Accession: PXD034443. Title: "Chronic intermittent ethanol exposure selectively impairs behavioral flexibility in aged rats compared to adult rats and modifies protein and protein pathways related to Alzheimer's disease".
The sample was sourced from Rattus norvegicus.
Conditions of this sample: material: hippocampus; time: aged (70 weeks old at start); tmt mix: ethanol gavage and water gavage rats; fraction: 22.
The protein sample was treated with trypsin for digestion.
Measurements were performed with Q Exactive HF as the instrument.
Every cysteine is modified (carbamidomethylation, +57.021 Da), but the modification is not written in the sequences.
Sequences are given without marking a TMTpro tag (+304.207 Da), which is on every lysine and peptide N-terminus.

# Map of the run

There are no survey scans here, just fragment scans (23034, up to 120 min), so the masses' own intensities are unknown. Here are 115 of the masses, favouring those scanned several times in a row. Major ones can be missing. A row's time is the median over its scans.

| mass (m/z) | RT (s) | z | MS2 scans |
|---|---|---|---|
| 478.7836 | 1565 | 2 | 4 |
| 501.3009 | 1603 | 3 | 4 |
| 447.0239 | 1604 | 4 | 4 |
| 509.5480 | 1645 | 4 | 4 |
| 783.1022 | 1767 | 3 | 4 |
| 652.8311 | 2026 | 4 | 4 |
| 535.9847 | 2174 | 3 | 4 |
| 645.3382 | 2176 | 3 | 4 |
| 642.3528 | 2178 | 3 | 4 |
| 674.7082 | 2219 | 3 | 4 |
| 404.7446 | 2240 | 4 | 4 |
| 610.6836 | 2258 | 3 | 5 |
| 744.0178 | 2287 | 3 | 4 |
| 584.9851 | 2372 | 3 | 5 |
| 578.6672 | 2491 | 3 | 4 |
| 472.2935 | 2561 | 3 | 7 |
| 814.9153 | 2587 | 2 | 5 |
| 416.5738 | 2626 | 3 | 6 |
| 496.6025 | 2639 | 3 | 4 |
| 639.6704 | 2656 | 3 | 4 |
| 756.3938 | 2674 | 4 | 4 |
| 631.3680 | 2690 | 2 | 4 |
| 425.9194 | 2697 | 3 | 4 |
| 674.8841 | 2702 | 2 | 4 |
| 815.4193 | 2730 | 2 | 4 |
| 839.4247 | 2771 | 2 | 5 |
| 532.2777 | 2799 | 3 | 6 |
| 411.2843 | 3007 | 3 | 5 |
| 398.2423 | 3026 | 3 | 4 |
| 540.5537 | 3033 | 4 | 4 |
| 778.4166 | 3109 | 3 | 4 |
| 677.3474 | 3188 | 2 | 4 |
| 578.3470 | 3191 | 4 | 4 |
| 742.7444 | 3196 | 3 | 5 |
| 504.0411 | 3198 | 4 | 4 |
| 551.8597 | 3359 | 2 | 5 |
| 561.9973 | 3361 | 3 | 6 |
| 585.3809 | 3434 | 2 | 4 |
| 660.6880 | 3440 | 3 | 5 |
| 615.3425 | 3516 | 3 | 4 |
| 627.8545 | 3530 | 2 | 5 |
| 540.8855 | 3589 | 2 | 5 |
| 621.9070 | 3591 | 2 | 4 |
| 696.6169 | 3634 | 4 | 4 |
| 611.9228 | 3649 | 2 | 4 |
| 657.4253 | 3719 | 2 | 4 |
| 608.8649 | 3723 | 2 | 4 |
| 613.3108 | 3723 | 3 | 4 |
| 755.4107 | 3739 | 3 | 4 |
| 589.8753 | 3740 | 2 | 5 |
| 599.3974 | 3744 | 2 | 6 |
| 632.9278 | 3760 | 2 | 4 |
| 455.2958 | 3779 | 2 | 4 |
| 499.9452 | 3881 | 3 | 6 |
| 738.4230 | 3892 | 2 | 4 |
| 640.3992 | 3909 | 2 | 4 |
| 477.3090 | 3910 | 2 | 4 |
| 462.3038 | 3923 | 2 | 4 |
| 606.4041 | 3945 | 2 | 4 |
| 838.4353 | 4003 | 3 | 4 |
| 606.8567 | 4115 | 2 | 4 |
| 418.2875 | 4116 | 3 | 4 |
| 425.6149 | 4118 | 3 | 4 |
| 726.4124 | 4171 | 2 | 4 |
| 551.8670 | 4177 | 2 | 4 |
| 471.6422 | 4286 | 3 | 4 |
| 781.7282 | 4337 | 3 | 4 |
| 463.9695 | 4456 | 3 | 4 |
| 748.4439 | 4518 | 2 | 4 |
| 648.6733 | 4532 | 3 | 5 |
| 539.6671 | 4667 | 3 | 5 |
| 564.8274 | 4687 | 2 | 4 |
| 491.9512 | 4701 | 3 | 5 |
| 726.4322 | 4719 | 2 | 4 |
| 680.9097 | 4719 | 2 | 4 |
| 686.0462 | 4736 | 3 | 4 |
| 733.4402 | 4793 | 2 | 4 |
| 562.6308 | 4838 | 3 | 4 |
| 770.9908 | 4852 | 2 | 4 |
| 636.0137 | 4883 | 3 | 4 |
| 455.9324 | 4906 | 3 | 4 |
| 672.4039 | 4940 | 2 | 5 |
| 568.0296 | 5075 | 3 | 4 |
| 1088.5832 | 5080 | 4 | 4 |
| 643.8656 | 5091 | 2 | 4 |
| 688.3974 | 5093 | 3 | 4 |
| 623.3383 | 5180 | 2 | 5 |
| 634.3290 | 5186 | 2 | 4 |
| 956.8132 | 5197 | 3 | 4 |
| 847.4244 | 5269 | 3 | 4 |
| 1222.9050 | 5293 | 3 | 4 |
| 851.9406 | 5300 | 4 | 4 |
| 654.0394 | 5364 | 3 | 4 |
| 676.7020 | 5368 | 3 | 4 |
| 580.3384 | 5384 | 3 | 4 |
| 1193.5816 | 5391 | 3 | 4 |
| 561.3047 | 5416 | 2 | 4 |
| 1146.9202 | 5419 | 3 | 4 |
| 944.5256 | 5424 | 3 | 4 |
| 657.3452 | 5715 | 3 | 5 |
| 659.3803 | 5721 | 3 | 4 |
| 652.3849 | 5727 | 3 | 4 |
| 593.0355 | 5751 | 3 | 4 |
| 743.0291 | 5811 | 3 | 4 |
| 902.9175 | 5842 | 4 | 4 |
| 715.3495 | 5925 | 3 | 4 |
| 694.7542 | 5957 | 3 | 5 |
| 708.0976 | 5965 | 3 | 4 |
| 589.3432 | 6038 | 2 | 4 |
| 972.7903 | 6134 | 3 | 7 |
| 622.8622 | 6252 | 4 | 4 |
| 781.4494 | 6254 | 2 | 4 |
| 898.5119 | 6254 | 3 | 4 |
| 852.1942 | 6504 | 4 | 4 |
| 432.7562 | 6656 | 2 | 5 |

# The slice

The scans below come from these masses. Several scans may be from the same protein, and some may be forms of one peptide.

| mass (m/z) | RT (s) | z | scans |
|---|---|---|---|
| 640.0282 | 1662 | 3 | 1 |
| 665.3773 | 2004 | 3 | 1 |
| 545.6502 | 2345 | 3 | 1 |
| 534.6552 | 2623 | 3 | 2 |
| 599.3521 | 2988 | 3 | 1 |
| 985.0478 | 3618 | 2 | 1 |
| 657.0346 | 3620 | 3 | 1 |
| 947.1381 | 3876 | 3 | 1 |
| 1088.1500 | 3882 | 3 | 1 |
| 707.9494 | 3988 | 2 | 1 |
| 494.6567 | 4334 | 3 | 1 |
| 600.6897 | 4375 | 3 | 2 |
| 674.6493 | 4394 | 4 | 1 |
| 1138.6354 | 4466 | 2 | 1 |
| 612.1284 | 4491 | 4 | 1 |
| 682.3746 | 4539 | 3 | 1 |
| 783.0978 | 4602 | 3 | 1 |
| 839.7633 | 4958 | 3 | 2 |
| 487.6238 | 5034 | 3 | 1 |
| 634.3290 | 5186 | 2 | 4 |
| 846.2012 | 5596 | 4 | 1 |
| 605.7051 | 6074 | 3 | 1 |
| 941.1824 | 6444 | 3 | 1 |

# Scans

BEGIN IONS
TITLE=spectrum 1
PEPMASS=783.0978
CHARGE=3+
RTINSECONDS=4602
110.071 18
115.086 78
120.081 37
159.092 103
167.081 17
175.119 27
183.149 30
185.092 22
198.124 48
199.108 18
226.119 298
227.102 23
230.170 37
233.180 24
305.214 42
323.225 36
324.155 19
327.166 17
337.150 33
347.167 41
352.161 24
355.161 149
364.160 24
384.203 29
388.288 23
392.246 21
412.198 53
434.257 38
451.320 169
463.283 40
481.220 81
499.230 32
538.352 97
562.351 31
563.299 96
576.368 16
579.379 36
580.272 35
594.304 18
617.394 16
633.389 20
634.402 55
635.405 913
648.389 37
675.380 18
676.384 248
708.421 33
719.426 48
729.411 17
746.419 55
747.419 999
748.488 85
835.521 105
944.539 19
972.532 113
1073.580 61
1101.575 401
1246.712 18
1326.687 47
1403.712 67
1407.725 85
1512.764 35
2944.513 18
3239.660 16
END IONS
Interpretation: EELAPQEPQWSLPSK [high]
From: MAP7 domain-containing protein 1 (Map7d1, A0A8I5ZM56)
Matched peaks:
159.092 imm. W
167.081 internal PS-H2O
185.092 internal PS
198.124 internal PQ-CO
199.108 internal EP-CO
226.119 internal PQ
227.102 internal EP
305.214 whole tag
337.150 internal PQE-H2O
355.161 internal PQE
412.198 internal PQW
434.257 b1
451.320 y1
499.230 internal PQWS
538.352 y2
563.299 b2
580.272 internal PQEPQ
617.394 y3-H2O
635.405 y3
648.389 a3
676.384 b3
719.426 a4
729.411 b4-H2O
747.419 b4
748.488 y4
835.521 y5
944.539 a6
972.532 b6
1073.580 a7
1101.575 b7
1246.712 y8
1326.687 b9
1512.764 b10

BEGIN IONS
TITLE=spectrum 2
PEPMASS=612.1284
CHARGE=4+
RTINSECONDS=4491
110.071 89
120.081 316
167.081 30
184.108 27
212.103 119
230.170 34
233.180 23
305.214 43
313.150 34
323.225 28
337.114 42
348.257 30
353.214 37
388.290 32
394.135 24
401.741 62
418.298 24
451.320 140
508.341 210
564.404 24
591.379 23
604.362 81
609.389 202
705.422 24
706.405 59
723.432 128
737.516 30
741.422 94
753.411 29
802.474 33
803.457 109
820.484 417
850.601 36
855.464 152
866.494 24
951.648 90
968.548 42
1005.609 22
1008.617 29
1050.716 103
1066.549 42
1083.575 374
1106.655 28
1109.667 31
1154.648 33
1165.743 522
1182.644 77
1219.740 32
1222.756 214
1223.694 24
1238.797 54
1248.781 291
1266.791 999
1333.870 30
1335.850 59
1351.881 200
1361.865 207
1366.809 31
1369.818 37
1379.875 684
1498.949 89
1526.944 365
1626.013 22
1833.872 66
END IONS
Interpretation: KLTVDTIFVPNTGK [high]
From: Non-selective voltage-gated ion channel VDAC3 (Vdac3, Q9R1Z0)
Matched peaks:
120.081 imm. F
184.108 internal PN-CO
212.103 internal PN
305.214 whole tag
313.150 internal PNT
353.214 y4-H2O^2+
401.741 y5-H2O^2+
451.320 y1
508.341 y2
591.379 y3-H2O
609.389 y3
705.422 y4-H2O
706.405 y4-NH3
723.432 y4
737.516 b1
802.474 y5-H2O
803.457 y5-NH3
820.484 y5
850.601 b2
951.648 b3
1050.716 b4
1165.743 b5
1238.797 a6
1248.781 b6-H2O
1266.791 b6
1351.881 a7
1361.865 b7-H2O
1379.875 b7
1498.949 a8
1526.944 b8
1626.013 b9

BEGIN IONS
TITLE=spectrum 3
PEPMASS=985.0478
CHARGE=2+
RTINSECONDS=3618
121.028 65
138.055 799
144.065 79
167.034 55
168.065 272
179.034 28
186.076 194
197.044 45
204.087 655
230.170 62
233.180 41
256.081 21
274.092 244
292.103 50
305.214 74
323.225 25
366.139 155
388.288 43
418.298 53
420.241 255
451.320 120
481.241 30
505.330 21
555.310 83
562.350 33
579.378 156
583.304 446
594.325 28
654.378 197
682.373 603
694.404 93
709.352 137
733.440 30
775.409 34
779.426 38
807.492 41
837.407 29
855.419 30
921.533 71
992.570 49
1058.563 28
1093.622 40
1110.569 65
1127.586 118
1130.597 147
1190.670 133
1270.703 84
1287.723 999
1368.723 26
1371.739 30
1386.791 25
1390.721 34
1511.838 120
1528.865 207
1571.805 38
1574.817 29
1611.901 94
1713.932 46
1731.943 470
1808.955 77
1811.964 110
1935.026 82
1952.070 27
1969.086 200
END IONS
Interpretation: DYVPPTANLDQK [high]
From: Staphylococcal nuclease domain-containing protein 1 (Snd1, Q66X93)
Matched peaks:
305.214 whole tag
420.241 b1
451.320 y1
481.241 internal PPTAN
555.310 a2
562.350 y2-NH3
579.378 y2
583.304 b2
594.325 internal PPTANL
654.378 a3
682.373 b3
694.404 y3
779.426 b4
807.492 y4
921.533 y5
992.570 y6
1093.622 y7
1190.670 y8
1270.703 y9-NH3
1287.723 y9
1386.791 y10
1390.721 b10
1969.086 prec

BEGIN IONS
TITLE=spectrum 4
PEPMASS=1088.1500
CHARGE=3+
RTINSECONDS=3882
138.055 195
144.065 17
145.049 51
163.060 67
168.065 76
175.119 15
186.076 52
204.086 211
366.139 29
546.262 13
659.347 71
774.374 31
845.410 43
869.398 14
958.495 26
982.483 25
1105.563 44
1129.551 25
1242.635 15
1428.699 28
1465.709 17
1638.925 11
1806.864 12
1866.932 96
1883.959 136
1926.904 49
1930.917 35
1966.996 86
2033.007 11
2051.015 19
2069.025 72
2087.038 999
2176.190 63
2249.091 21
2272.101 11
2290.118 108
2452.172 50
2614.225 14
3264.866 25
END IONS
Interpretation: N[+1378.4757]CSIFLADINQER [fairly high]
From: Palmitoyl-protein thioesterase 1 (Ppt1, P45479)
Matched peaks:
138.055 HexNAc fragment
144.065 HexNAc fragment
168.065 HexNAc-2H2O
175.119 y1
186.076 HexNAc-H2O
204.086 HexNAc
366.139 HexHexNAc
546.262 y4
659.347 y5
774.374 y6
845.410 y7
958.495 y8
1105.563 y9
1465.709 y12
1883.959 Y0
2087.038 Y1
2290.118 Y2
2452.172 Y3
2614.225 Y4

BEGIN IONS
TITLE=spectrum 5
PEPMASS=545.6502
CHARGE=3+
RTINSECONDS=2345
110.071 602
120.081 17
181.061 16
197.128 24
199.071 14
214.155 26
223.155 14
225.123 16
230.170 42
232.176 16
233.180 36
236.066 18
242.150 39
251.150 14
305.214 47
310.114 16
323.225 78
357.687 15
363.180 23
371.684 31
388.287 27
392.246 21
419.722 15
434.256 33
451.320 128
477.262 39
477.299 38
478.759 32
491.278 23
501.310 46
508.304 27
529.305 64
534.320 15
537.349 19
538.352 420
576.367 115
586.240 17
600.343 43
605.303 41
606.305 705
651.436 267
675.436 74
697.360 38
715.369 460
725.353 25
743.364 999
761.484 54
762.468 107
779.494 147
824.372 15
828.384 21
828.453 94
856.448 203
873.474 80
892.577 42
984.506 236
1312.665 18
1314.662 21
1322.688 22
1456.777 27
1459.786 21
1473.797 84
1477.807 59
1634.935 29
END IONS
Interpretation: EGDHLQISK [high]
From: Palmitoyl-protein thioesterase 1 (Ppt1, P45479)
Matched peaks:
110.071 imm. H
214.155 internal LQ-CO
223.155 internal HL-CO
242.150 internal LQ
251.150 internal HL
305.214 whole tag
310.114 internal GDH
363.180 b4-H2O^2+
419.722 b5-H2O^2+
434.256 b1
451.320 y1
491.278 b2
538.352 y2
606.305 b3
651.436 y3
715.369 a4
725.353 b4-H2O
743.364 b4
761.484 y4-H2O
762.468 y4-NH3
779.494 y4
828.453 a5
856.448 b5
892.577 y5
984.506 b6
1634.935 prec

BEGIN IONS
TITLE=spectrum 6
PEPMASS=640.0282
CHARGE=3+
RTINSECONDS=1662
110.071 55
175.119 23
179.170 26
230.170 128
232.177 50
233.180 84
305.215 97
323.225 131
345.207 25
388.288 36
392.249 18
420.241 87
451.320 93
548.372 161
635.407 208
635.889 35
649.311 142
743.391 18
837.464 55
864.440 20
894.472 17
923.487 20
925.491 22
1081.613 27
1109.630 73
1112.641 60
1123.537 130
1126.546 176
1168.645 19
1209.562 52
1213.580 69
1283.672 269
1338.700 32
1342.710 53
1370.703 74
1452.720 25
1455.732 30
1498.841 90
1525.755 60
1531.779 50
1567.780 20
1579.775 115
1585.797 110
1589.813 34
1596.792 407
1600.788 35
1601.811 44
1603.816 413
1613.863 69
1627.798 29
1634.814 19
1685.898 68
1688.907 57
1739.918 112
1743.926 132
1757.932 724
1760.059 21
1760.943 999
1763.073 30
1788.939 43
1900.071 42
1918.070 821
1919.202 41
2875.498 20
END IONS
Interpretation: DNDKSDSPK [high]
From: Serine beta-lactamase-like protein LACTB, mitochondrial (Lactb, D3ZFJ6)
Matched peaks:
305.215 whole tag
392.249 a1
420.241 b1
451.320 y1
548.372 y2
635.407 y3
649.311 b3
837.464 y5
1081.613 b4
1168.645 b5
1283.672 b6
1342.710 a7
1370.703 b7
1498.841 y8
1918.070 prec

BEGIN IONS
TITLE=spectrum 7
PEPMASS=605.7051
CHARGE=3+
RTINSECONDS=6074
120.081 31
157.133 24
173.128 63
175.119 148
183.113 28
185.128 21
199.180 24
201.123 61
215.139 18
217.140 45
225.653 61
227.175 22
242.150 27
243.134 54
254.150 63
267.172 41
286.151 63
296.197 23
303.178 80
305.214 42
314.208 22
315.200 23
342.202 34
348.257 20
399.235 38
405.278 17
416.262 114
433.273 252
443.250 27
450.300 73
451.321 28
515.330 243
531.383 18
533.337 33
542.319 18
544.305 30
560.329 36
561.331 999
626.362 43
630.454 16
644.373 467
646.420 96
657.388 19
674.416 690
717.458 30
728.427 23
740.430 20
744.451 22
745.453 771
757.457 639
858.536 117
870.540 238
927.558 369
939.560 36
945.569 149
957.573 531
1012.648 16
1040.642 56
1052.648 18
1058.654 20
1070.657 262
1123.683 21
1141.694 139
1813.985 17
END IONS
Interpretation: QQLALSLLEVLQR [high]
From: Focadhesin (Focad, F1LU27)
Matched peaks:
157.133 internal LA-CO
173.128 internal LS-CO
175.119 y1
183.113 internal LS-H2O
185.128 internal LA
199.180 internal LL-CO
201.123 internal LS
215.139 internal LE-CO
227.175 internal LL
242.150 internal QL
243.134 internal LE
286.151 y2-NH3
296.197 internal LSL-H2O
303.178 y2
305.214 whole tag
314.208 internal LSL
342.202 internal LEV
399.235 y3-NH3
405.278 a1
416.262 y3
433.273 b1
443.250 internal SLLE
515.330 y4
533.337 a2
544.305 b2-NH3
561.331 b2
626.362 y5-H2O
644.373 y5
646.420 a3
657.388 b3-NH3
674.416 b3
717.458 a4
728.427 b4-NH3
740.430 y6-NH3
745.453 b4
757.457 y6
858.536 b5
870.540 y7
927.558 b6-H2O
939.560 y8-H2O
945.569 b6
957.573 y8
1040.642 b7-H2O
1052.648 y9-H2O
1058.654 b7
1070.657 y9
1123.683 y10-H2O
1141.694 y10

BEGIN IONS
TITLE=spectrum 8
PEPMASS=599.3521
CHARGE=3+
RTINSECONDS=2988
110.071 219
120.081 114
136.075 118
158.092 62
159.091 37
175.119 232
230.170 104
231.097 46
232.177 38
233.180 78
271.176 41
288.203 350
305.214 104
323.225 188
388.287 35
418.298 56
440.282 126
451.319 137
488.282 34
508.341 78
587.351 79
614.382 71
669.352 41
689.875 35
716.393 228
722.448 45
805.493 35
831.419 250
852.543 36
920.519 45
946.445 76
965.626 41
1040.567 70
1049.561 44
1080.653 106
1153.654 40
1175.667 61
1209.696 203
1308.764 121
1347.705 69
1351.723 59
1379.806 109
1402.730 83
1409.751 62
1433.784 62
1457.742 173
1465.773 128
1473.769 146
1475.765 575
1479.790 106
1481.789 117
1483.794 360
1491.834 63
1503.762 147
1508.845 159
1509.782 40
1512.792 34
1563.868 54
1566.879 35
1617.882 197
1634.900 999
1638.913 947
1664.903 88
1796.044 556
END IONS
Interpretation: LKDDEVAQ[+0.9840]LR [high]
From: L-lactate dehydrogenase B chain (Ldhb, P42123)
Matched peaks:
158.092 y1-NH3
175.119 y1
271.176 y2-NH3
288.203 y2
305.214 whole tag
418.298 b1
488.282 y4
587.351 y5
689.875 y9^2+
716.393 y6
831.419 y7
946.445 y8
965.626 b3
1080.653 b4
1209.696 b5
1308.764 b6
1379.806 b7
1508.845 b8
1796.044 prec

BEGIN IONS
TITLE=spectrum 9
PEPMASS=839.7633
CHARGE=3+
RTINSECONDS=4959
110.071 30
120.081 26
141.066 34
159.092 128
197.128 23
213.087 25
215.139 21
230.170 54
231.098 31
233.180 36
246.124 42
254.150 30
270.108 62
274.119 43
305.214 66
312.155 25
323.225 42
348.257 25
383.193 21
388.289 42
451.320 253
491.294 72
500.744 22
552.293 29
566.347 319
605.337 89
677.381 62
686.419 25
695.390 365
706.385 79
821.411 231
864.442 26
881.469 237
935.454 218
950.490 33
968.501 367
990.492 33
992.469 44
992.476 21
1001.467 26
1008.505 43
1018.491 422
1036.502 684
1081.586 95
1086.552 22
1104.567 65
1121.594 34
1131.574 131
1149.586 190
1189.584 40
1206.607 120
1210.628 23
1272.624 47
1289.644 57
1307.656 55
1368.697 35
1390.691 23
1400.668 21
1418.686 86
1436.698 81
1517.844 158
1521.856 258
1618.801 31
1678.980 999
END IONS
Interpretation: WNTDNTLGTEISWEN[+0.9840]K [high]
From: Non-selective voltage-gated ion channel VDAC3 (Vdac3, Q9R1Z0)
Matched peaks:
159.092 imm. W
197.128 internal TL-H2O
213.087 internal TE-H2O
215.139 internal TL
231.098 internal TE
246.124 internal SW-CO
274.119 internal SW
305.214 whole tag
451.320 y1
491.294 b1
566.347 y2
605.337 b2
677.381 y3-H2O
695.390 y3
706.385 b3
821.411 b4
864.442 y4-NH3
881.469 y4
935.454 b5
950.490 y5-H2O
968.501 y5
1008.505 a6
1018.491 b6-H2O
1036.502 b6
1081.586 y6
1121.594 a7
1131.574 b7-H2O
1149.586 b7
1189.584 b8-NH3
1206.607 b8
1210.628 y7
1289.644 b9-H2O
1307.656 b9
1368.697 y9
1418.686 b10-H2O
1436.698 b10
1618.801 b12-H2O

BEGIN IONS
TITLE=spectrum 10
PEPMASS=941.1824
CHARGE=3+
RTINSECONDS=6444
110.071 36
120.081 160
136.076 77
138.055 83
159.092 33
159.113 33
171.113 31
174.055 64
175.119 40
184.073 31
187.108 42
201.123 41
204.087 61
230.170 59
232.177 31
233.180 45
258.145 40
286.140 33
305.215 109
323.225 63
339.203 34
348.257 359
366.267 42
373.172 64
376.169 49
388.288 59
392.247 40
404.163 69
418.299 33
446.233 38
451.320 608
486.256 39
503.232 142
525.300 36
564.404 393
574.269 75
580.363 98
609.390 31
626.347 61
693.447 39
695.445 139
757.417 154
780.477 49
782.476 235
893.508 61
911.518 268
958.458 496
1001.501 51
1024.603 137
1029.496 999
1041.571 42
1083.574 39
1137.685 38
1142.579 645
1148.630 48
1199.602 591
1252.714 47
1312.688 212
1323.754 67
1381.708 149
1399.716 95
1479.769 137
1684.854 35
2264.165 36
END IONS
Interpretation: GYTNW[+31.9898]AIGLSVADLIESMLK [fairly high]
From: L-lactate dehydrogenase B chain (Ldhb, P42123)
Matched peaks:
136.076 imm. Y
159.092 imm. W
159.113 internal SV-CO
171.113 internal IG
187.108 internal SV
201.123 internal LS
258.145 internal GLS
286.140 internal VAD
305.215 whole tag
373.172 internal SVAD
451.320 y1
525.300 b2
564.404 y2
626.347 b3
695.445 y3
782.476 y4
893.508 y5-H2O
911.518 y5
958.458 b5
1001.501 a6
1024.603 y6
1029.496 b6
1041.571 y16^2+
1137.685 y7
1142.579 b7
1199.602 b8
1252.714 y8
1312.688 b9
1323.754 y9
1381.708 b10-H2O
1399.716 b10
1684.854 b13

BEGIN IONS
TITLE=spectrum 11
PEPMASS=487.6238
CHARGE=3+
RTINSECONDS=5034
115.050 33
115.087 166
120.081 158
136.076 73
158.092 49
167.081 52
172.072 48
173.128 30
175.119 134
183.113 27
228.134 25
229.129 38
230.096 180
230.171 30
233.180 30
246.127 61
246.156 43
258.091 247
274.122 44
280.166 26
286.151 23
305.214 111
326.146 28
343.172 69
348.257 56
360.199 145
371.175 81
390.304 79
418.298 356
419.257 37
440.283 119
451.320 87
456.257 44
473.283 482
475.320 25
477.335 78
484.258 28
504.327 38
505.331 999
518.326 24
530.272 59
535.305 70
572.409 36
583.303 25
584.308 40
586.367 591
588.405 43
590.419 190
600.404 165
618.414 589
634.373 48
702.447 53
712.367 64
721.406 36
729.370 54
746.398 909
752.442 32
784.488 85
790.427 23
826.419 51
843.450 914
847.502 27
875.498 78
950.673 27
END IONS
Interpretation: LSLPCILNAR [high]
From: L-lactate dehydrogenase B chain (Ldhb, P42123)
Matched peaks:
158.092 y1-NH3
175.119 y1
228.134 internal LN
229.129 y2-NH3
230.096 internal PC-CO
246.127 internal CI-CO
246.156 y2
258.091 internal PC
274.122 internal CI
305.214 whole tag
343.172 y3-NH3
360.199 y3
371.175 internal LPC
390.304 a1
418.298 b1
456.257 y4-NH3
473.283 y4
477.335 a2
484.258 internal LPCI
505.331 b2
586.367 y5
590.419 a3
600.404 b3-H2O
618.414 b3
729.370 y6-NH3
746.398 y6
826.419 y7-NH3
843.450 y7
847.502 a5
875.498 b5

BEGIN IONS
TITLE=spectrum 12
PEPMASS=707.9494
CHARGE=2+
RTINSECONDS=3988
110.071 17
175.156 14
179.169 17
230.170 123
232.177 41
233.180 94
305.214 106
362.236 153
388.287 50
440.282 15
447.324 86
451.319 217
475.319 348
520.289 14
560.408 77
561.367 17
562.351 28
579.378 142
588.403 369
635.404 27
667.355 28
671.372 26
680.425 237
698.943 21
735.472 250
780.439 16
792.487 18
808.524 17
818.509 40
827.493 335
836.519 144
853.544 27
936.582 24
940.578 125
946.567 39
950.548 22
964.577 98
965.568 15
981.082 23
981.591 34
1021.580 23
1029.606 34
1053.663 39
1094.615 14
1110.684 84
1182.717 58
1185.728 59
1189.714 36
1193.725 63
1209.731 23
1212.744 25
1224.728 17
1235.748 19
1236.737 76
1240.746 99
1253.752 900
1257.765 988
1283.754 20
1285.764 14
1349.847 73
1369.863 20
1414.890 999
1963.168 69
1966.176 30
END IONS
Interpretation: GLIFTQK [high]
From: Non-selective voltage-gated ion channel VDAC3 (Vdac3, Q9R1Z0)
Matched peaks:
305.214 whole tag
362.236 b1
447.324 a2
451.319 y1
475.319 b2
560.408 a3
561.367 y2-H2O
562.351 y2-NH3
579.378 y2
588.403 b3
680.425 y3
698.943 prec-H2O^2+
735.472 b4
808.524 a5
818.509 b5-H2O
827.493 y4
836.519 b5
936.582 a6
940.578 y5
946.567 b6-H2O
964.577 b6
1053.663 y6
1414.890 prec

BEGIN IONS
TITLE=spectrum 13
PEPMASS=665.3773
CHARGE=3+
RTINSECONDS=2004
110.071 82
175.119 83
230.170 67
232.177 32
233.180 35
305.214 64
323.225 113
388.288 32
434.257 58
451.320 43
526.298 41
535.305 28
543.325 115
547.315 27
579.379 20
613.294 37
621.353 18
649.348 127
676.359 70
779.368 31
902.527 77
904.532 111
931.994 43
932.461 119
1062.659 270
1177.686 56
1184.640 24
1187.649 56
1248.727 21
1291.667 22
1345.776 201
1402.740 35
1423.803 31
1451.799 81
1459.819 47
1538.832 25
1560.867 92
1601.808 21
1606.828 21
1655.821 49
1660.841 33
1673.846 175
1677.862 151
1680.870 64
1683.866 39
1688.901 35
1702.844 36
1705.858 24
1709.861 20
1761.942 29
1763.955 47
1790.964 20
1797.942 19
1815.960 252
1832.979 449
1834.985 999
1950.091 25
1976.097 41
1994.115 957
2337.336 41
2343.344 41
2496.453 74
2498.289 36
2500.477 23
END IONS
Interpretation: ETNPADSKPGTIR [high]
From: Nucleoside diphosphate kinase A (Nme1, Q05982) (or a close relative)
Matched peaks:
175.119 y1
305.214 whole tag
434.257 b1
526.298 y5-NH3
535.305 b2
543.325 y5
621.353 a3
649.348 b3
932.461 b6
1062.659 y7
1177.686 y8
1248.727 y9
1345.776 y10
1423.803 a8
1451.799 b8
1459.819 y11
1560.867 y12
1688.901 b11-H2O
1994.115 prec

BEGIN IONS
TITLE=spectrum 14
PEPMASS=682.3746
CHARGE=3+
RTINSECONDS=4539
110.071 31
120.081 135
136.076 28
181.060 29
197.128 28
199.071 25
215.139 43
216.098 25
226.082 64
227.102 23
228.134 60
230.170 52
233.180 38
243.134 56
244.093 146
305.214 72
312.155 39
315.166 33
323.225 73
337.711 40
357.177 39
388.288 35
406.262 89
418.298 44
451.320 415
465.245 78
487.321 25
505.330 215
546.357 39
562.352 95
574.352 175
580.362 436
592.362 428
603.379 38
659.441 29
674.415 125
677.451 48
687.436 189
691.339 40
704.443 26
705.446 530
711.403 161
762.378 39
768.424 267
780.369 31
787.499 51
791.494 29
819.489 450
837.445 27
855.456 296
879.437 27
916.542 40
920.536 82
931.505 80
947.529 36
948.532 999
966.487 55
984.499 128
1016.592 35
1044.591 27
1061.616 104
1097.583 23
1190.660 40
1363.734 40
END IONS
Interpretation: TVSLNELESGMEK [high]
From: Oxysterol-binding protein (Osbpl2, A6KMB6)
Matched peaks:
215.139 internal EL-CO
216.098 internal NE-CO
226.082 internal NE-H2O
228.134 internal LN
243.134 internal EL
244.093 internal NE
305.214 whole tag
315.166 internal SLN
357.177 internal LNE
406.262 b1
451.320 y1
487.321 b2-H2O
505.330 b2
562.352 y2-H2O
574.352 b3-H2O
580.362 y2
592.362 b3
677.451 a4
687.436 b4-H2O
705.446 b4
711.403 y3
762.378 y11-NH3^2+
768.424 y4
791.494 a5
819.489 b5
837.445 y5-H2O
855.456 y5
920.536 a6
931.505 b6-NH3
948.532 b6
966.487 y6-H2O
984.499 y6
1044.591 b7-NH3
1061.616 b7
1097.583 y7
1190.660 b8

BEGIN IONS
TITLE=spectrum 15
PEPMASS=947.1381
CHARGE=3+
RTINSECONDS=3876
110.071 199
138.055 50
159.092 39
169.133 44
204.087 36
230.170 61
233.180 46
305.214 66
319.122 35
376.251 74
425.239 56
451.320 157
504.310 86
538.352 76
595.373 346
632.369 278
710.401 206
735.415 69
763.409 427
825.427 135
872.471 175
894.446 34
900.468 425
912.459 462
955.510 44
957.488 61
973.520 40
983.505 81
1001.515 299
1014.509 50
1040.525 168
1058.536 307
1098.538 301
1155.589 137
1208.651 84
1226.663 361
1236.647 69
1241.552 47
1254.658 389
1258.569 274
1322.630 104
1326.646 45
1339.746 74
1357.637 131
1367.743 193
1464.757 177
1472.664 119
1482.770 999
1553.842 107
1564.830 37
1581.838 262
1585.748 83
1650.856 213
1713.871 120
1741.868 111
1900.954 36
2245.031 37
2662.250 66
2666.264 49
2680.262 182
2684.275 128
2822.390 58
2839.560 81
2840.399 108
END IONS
Interpretation: AQQMHTGPVLDVCWSDDGSK [high]
From: mRNA export factor (Rae1, Q3SWS8)
Matched peaks:
110.071 imm. H
159.092 imm. W
305.214 whole tag
376.251 b1
425.239 internal PVLD
451.320 y1
504.310 b2
538.352 y2
595.373 y3
632.369 b3
710.401 y4
735.415 a4
763.409 b4
825.427 y5
872.471 a5
894.446 y6-H2O
900.468 b5
912.459 y6
973.520 a6
983.505 b6-H2O
1001.515 b6
1040.525 b7-H2O
1058.536 b7
1098.538 y7
1155.589 b8
1226.663 a9
1236.647 b9-H2O
1241.552 y8-NH3
1254.658 b9
1258.569 y8
1339.746 a10
1357.637 y9
1367.743 b10
1464.757 b11-H2O
1472.664 y10
1482.770 b11
1553.842 a12
1581.838 b12
1585.748 y11
1713.871 a13
1741.868 b13
2245.031 b17

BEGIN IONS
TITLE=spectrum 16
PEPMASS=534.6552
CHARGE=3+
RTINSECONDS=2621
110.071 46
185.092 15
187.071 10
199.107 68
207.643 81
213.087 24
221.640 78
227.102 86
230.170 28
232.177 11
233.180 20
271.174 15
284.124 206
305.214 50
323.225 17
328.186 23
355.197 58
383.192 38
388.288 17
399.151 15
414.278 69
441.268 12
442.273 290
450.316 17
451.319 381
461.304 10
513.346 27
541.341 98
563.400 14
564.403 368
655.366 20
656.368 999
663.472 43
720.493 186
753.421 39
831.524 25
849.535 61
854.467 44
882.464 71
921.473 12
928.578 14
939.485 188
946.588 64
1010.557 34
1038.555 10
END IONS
Interpretation: HVDPEGVIK [high]
From: Holocarboxylase synthetase (Hlcs, D4AA38)
Matched peaks:
110.071 imm. H
185.092 internal DP-CO
187.071 internal EG
199.107 internal PE-CO
213.087 internal DP
221.640 b1^2+
227.102 internal PE
271.174 b2^2+
284.124 internal PEG
305.214 whole tag
383.192 internal PEGV
399.151 internal DPEG
414.278 a1
442.273 b1
451.319 y1
513.346 a2
541.341 b2
564.403 y2
656.368 b3
663.472 y3
720.493 y4
753.421 b4
831.524 y5-H2O
849.535 y5
854.467 a5
882.464 b5
921.473 b6-H2O
928.578 y6-H2O
939.485 b6
946.588 y6
1010.557 a7
1038.555 b7

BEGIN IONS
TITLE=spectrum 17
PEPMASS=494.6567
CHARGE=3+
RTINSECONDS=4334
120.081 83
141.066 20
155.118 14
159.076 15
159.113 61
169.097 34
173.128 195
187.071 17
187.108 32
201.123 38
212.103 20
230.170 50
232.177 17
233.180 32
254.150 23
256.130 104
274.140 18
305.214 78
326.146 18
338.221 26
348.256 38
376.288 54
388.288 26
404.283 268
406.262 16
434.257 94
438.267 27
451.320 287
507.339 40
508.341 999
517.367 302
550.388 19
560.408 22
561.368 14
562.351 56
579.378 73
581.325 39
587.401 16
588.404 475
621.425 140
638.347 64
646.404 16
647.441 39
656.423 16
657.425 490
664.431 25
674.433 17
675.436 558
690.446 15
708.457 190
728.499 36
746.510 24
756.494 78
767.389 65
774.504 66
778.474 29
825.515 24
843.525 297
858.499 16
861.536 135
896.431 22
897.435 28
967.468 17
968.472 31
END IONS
Interpretation: VLASVSLGK [high]
From: Kinase suppressor of ras 1 (Ksr1, A0A8I6AAT0)
Matched peaks:
141.066 internal AS-H2O
159.076 internal AS
159.113 internal SV-CO
169.097 internal SV-H2O
173.128 internal SL-CO
187.108 internal SV
201.123 internal SL
256.130 internal SVS-H2O
274.140 internal SVS
305.214 whole tag
376.288 a1
404.283 b1
451.320 y1
508.341 y2
517.367 b2
560.408 a3
588.404 b3
621.425 y3
647.441 a4
657.425 b4-H2O
675.436 b4
690.446 y4-H2O
708.457 y4
746.510 a5
756.494 b5-H2O
774.504 b5
843.525 b6-H2O
861.536 b6

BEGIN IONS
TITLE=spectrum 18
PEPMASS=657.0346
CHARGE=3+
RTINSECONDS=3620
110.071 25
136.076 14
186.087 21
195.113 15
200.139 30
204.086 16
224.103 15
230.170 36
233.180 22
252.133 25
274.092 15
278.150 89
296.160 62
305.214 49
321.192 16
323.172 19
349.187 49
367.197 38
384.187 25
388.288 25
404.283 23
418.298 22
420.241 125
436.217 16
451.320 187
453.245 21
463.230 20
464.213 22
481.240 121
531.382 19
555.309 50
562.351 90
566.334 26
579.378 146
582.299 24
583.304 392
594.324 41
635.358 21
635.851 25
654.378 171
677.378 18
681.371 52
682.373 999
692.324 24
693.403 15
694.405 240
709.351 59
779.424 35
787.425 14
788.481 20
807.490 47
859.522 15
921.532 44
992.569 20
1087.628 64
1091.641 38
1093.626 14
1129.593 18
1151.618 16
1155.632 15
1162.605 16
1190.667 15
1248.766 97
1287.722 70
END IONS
The same neutral mass as scan 3, at another charge and at about the same time. Shared peaks include scan 3's y2, y3, y4, y5, y6, y7, y8 and y9.
Interpretation: DYVPPTANLDQK [high]
From: Staphylococcal nuclease domain-containing protein 1 (Snd1, Q66X93)
Matched peaks:
136.076 imm. Y
186.087 internal AN
195.113 internal PP
278.150 internal PPT-H2O
296.160 internal PPT
305.214 whole tag
367.197 internal PPTA
384.187 internal PTAN
420.241 b1
451.320 y1
481.240 internal PPTAN
555.309 a2
562.351 y2-NH3
579.378 y2
583.304 b2
594.324 internal PPTANL
635.358 y9-H2O^2+
635.851 y9-NH3^2+
654.378 a3
677.378 y3-NH3
682.373 b3
694.405 y3
779.424 b4
807.490 y4
921.532 y5
992.569 y6
1093.626 y7
1162.605 b8
1190.667 y8
1287.722 y9

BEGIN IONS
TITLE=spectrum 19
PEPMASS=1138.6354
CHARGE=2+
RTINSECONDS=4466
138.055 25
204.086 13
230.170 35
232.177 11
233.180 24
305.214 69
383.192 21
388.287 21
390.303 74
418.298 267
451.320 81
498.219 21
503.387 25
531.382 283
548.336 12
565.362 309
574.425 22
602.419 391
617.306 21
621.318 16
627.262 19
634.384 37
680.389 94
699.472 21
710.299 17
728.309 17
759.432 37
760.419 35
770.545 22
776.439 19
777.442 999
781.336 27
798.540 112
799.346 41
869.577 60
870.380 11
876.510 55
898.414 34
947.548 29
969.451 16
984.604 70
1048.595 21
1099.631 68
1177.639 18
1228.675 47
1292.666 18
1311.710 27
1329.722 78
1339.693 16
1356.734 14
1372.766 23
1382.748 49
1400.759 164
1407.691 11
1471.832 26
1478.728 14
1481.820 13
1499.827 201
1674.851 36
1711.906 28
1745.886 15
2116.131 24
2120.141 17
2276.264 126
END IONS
Interpretation: LIAPVADDETAVPN[+0.9840]NK [high]
From: L-lactate dehydrogenase B chain (Ldhb, P42123)
Matched peaks:
305.214 whole tag
383.192 internal PVAD
390.303 a1
418.298 b1
451.320 y1
498.219 internal PVADD
503.387 a2
531.382 b2
548.336 y2-NH3
565.362 y2
574.425 a3
602.419 b3
627.262 internal PVADDE
680.389 y3
699.472 b4
759.432 y4-H2O
760.419 y4-NH3
770.545 a5
777.442 y4
798.540 b5
869.577 b6
876.510 y5
947.548 y6
984.604 b7
1048.595 y7
1099.631 b8
1177.639 y8
1228.675 b9
1292.666 y9
1311.710 b10-H2O
1329.722 b10
1372.766 a11
1382.748 b11-H2O
1400.759 b11
1407.691 y10
1471.832 a12
1478.728 y11
1481.820 b12-H2O
1499.827 b12
1674.851 y13
1711.906 b14
1745.886 y14
2276.264 prec

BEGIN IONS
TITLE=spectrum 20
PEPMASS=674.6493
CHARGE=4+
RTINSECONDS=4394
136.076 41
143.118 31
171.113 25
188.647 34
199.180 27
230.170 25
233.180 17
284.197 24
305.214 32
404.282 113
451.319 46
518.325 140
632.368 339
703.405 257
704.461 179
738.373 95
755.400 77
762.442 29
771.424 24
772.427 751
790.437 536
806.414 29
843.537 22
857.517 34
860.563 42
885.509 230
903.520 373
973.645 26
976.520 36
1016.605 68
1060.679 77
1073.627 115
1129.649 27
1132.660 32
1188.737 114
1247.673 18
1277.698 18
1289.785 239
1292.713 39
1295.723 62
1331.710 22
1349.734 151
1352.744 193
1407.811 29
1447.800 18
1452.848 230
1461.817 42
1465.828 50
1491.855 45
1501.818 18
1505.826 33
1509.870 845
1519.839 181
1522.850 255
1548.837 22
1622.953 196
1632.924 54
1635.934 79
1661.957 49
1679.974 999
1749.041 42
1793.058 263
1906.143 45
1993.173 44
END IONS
Interpretation: VNNASLIGLGYTQSLRPGVK [high]
From: Non-selective voltage-gated ion channel VDAC3 (Vdac3, Q9R1Z0)
Matched peaks:
136.076 imm. Y
143.118 internal IG-CO
171.113 internal IG
284.197 internal LIG
305.214 whole tag
404.282 b1
451.319 y1
518.325 b2
632.368 b3
703.405 b4
704.461 y4
762.442 a5
772.427 b5-H2O
790.437 b5
843.537 y5-NH3
860.563 y5
885.509 b6-H2O
903.520 b6
973.645 y6
1016.605 b7
1060.679 y7
1073.627 b8
1188.737 y8
1289.785 y9
1452.848 y10
1491.855 y11-H2O
1509.870 y11
1622.953 y12
1661.957 y13-H2O
1679.974 y13
1793.058 y14
1906.143 y15
1993.173 y16

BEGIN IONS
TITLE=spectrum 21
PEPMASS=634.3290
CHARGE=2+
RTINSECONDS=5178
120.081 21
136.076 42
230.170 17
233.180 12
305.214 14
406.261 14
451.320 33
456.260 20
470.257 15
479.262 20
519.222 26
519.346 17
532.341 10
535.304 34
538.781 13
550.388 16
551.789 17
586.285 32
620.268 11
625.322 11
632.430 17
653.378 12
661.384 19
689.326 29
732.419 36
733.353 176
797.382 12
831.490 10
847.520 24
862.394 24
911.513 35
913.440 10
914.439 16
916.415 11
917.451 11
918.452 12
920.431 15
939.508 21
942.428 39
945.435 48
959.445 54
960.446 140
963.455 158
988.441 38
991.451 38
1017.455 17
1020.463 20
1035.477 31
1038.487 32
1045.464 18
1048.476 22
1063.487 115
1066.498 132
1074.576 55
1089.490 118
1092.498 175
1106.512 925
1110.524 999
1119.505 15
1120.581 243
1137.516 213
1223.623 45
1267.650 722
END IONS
Interpretation: not identified

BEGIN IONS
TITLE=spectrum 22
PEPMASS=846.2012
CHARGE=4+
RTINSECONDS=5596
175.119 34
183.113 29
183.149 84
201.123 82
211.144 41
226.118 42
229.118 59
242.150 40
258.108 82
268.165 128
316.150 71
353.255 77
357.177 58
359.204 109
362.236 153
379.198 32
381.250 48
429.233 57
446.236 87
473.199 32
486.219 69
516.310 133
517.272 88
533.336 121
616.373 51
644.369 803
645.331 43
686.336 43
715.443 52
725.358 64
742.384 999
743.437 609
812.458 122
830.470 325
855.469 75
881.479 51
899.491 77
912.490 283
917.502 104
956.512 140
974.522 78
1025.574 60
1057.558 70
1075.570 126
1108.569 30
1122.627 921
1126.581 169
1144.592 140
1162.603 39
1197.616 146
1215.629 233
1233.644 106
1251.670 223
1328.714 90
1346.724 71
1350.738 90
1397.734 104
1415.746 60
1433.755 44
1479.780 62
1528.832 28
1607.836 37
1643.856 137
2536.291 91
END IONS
Interpretation: GPGQVSSGTSALSLDLQEVEPLGLPQASPSR [high]
From: Enhancer of mRNA-decapping protein 4 (Edc4, Q3ZAV8)
Matched peaks:
175.119 y1
183.113 internal LS-H2O
183.149 internal PL-CO
201.123 internal LS
211.144 internal PL
226.118 internal PQ
229.118 internal LD
242.150 internal LQ
258.108 internal QE
268.165 internal PLG
316.150 internal SLD
357.177 internal DLQ
359.204 y3
362.236 b1
381.250 internal PLGL
429.233 internal LSLD
446.236 y4
486.219 internal DLQE
516.310 b3
517.272 y5
616.373 a4
644.369 b4
645.331 y6
715.443 a5
725.358 y7-NH3
742.384 y7
743.437 b5
812.458 b6-H2O
830.470 b6
855.469 y8
899.491 b7-H2O
912.490 y9
917.502 b7
956.512 b8-H2O
974.522 b8
1025.574 y10
1057.558 b9-H2O
1075.570 b9
1122.627 y11
1144.592 b10-H2O
1162.603 b10
1215.629 b11-H2O
1233.644 b11
1251.670 y12
1328.714 b12-H2O
1346.724 b12
1350.738 y13
1415.746 b13-H2O
1433.755 b13
1479.780 y14
1528.832 b14-H2O
1607.836 y15
1643.856 b15-H2O

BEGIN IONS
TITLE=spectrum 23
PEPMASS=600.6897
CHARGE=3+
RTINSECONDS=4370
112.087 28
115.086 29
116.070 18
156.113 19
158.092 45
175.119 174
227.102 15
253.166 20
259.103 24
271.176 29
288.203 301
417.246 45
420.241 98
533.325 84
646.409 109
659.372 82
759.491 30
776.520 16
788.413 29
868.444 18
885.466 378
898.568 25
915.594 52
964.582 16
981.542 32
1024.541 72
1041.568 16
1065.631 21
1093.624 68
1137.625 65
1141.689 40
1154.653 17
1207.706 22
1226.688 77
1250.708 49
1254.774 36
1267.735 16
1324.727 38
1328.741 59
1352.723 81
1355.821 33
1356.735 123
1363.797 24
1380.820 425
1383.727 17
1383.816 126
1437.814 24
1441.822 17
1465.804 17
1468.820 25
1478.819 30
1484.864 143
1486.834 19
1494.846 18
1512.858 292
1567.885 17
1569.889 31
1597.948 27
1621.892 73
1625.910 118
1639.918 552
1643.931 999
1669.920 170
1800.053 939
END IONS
Interpretation: DILLRPELEELR [high]
From: NADH-cytochrome b5 reductase 3 (Cyb5r3, P20070)
Matched peaks:
112.087 imm. R-NH3
158.092 y1-NH3
175.119 y1
227.102 internal PE
271.176 y2-NH3
288.203 y2
417.246 y3
420.241 b1
533.325 b2
646.409 b3
659.372 y5
759.491 b4
788.413 y6
868.444 y7-NH3
885.466 y7
898.568 b5-NH3
915.594 b5
1024.541 y8-NH3
1041.568 y8
1137.625 y9-NH3
1141.689 b7
1154.653 y9
1250.708 y10-NH3
1254.774 b8
1267.735 y10
1355.821 a9
1363.797 y11-NH3
1380.820 y11
1383.816 b9
1484.864 a10
1494.846 b10-H2O
1512.858 b10
1800.053 prec

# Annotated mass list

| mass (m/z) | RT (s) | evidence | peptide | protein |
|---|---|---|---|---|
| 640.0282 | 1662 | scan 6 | DNDKSDSPK | Lactb |
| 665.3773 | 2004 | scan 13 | ETNPADSKPGTIR | Nme1 (or a close relative) |
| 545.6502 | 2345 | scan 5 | EGDHLQISK | Ppt1 |
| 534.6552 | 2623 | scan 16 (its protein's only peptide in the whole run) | HVDPEGVIK | Hlcs (rests on one peptide) |
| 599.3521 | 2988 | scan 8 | LKDDEVAQ[+0.9840]LR | Ldhb |
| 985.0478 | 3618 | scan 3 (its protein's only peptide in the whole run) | DYVPPTANLDQK | Snd1 (rests on one peptide) |
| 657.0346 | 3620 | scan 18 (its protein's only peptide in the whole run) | DYVPPTANLDQK | Snd1 (rests on one peptide) |
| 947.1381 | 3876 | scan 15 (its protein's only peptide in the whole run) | AQQMHTGPVLDVCWSDDGSK | Rae1 (rests on one peptide) |
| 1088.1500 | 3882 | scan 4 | N[+1378.4757]CSIFLADINQER | Ppt1 |
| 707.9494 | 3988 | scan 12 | GLIFTQK | Vdac3 |
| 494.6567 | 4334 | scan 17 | VLASVSLGK | Ksr1 |
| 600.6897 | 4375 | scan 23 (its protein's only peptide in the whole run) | DILLRPELEELR | Cyb5r3 (rests on one peptide) |
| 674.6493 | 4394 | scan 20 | VNNASLIGLGYTQSLRPGVK | Vdac3 |
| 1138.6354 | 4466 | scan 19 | LIAPVADDETAVPN[+0.9840]NK | Ldhb |
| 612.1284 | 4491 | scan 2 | KLTVDTIFVPNTGK | Vdac3 |
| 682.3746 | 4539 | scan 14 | TVSLNELESGMEK | Osbpl2 |
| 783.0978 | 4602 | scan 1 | EELAPQEPQWSLPSK | Map7d1 |
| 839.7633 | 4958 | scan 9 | WNTDNTLGTEISWEN[+0.9840]K | Vdac3 |
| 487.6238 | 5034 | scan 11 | LSLPCILNAR | Ldhb |
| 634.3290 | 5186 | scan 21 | unlabelled | - |
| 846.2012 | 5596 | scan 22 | GPGQVSSGTSALSLDLQEVEPLGLPQASPSR | Edc4 |
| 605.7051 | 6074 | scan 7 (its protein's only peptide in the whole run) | QQLALSLLEVLQR | Focad (rests on one peptide) |
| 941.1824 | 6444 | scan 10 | GYTNW[+31.9898]AIGLSVADLIESMLK | Ldhb |

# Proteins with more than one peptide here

- Scans 2, 9, 12 and 20: 4 peptides of Non-selective voltage-gated ion channel VDAC3 (Vdac3, Q9R1Z0). These scans cover residues 68-90, 96-109 and 237-256 of its 283 residues.
- Scans 4 and 5: 2 peptides of Palmitoyl-protein thioesterase 1 (Ppt1, P45479). These scans cover residues 197-209 and 286-294 of its 306 residues.
- Scans 8, 10, 11 and 19: 4 peptides of L-lactate dehydrogenase B chain (Ldhb, P42123). These scans cover residues 8-23, 247-266, 290-299 and 309-318 of its 334 residues.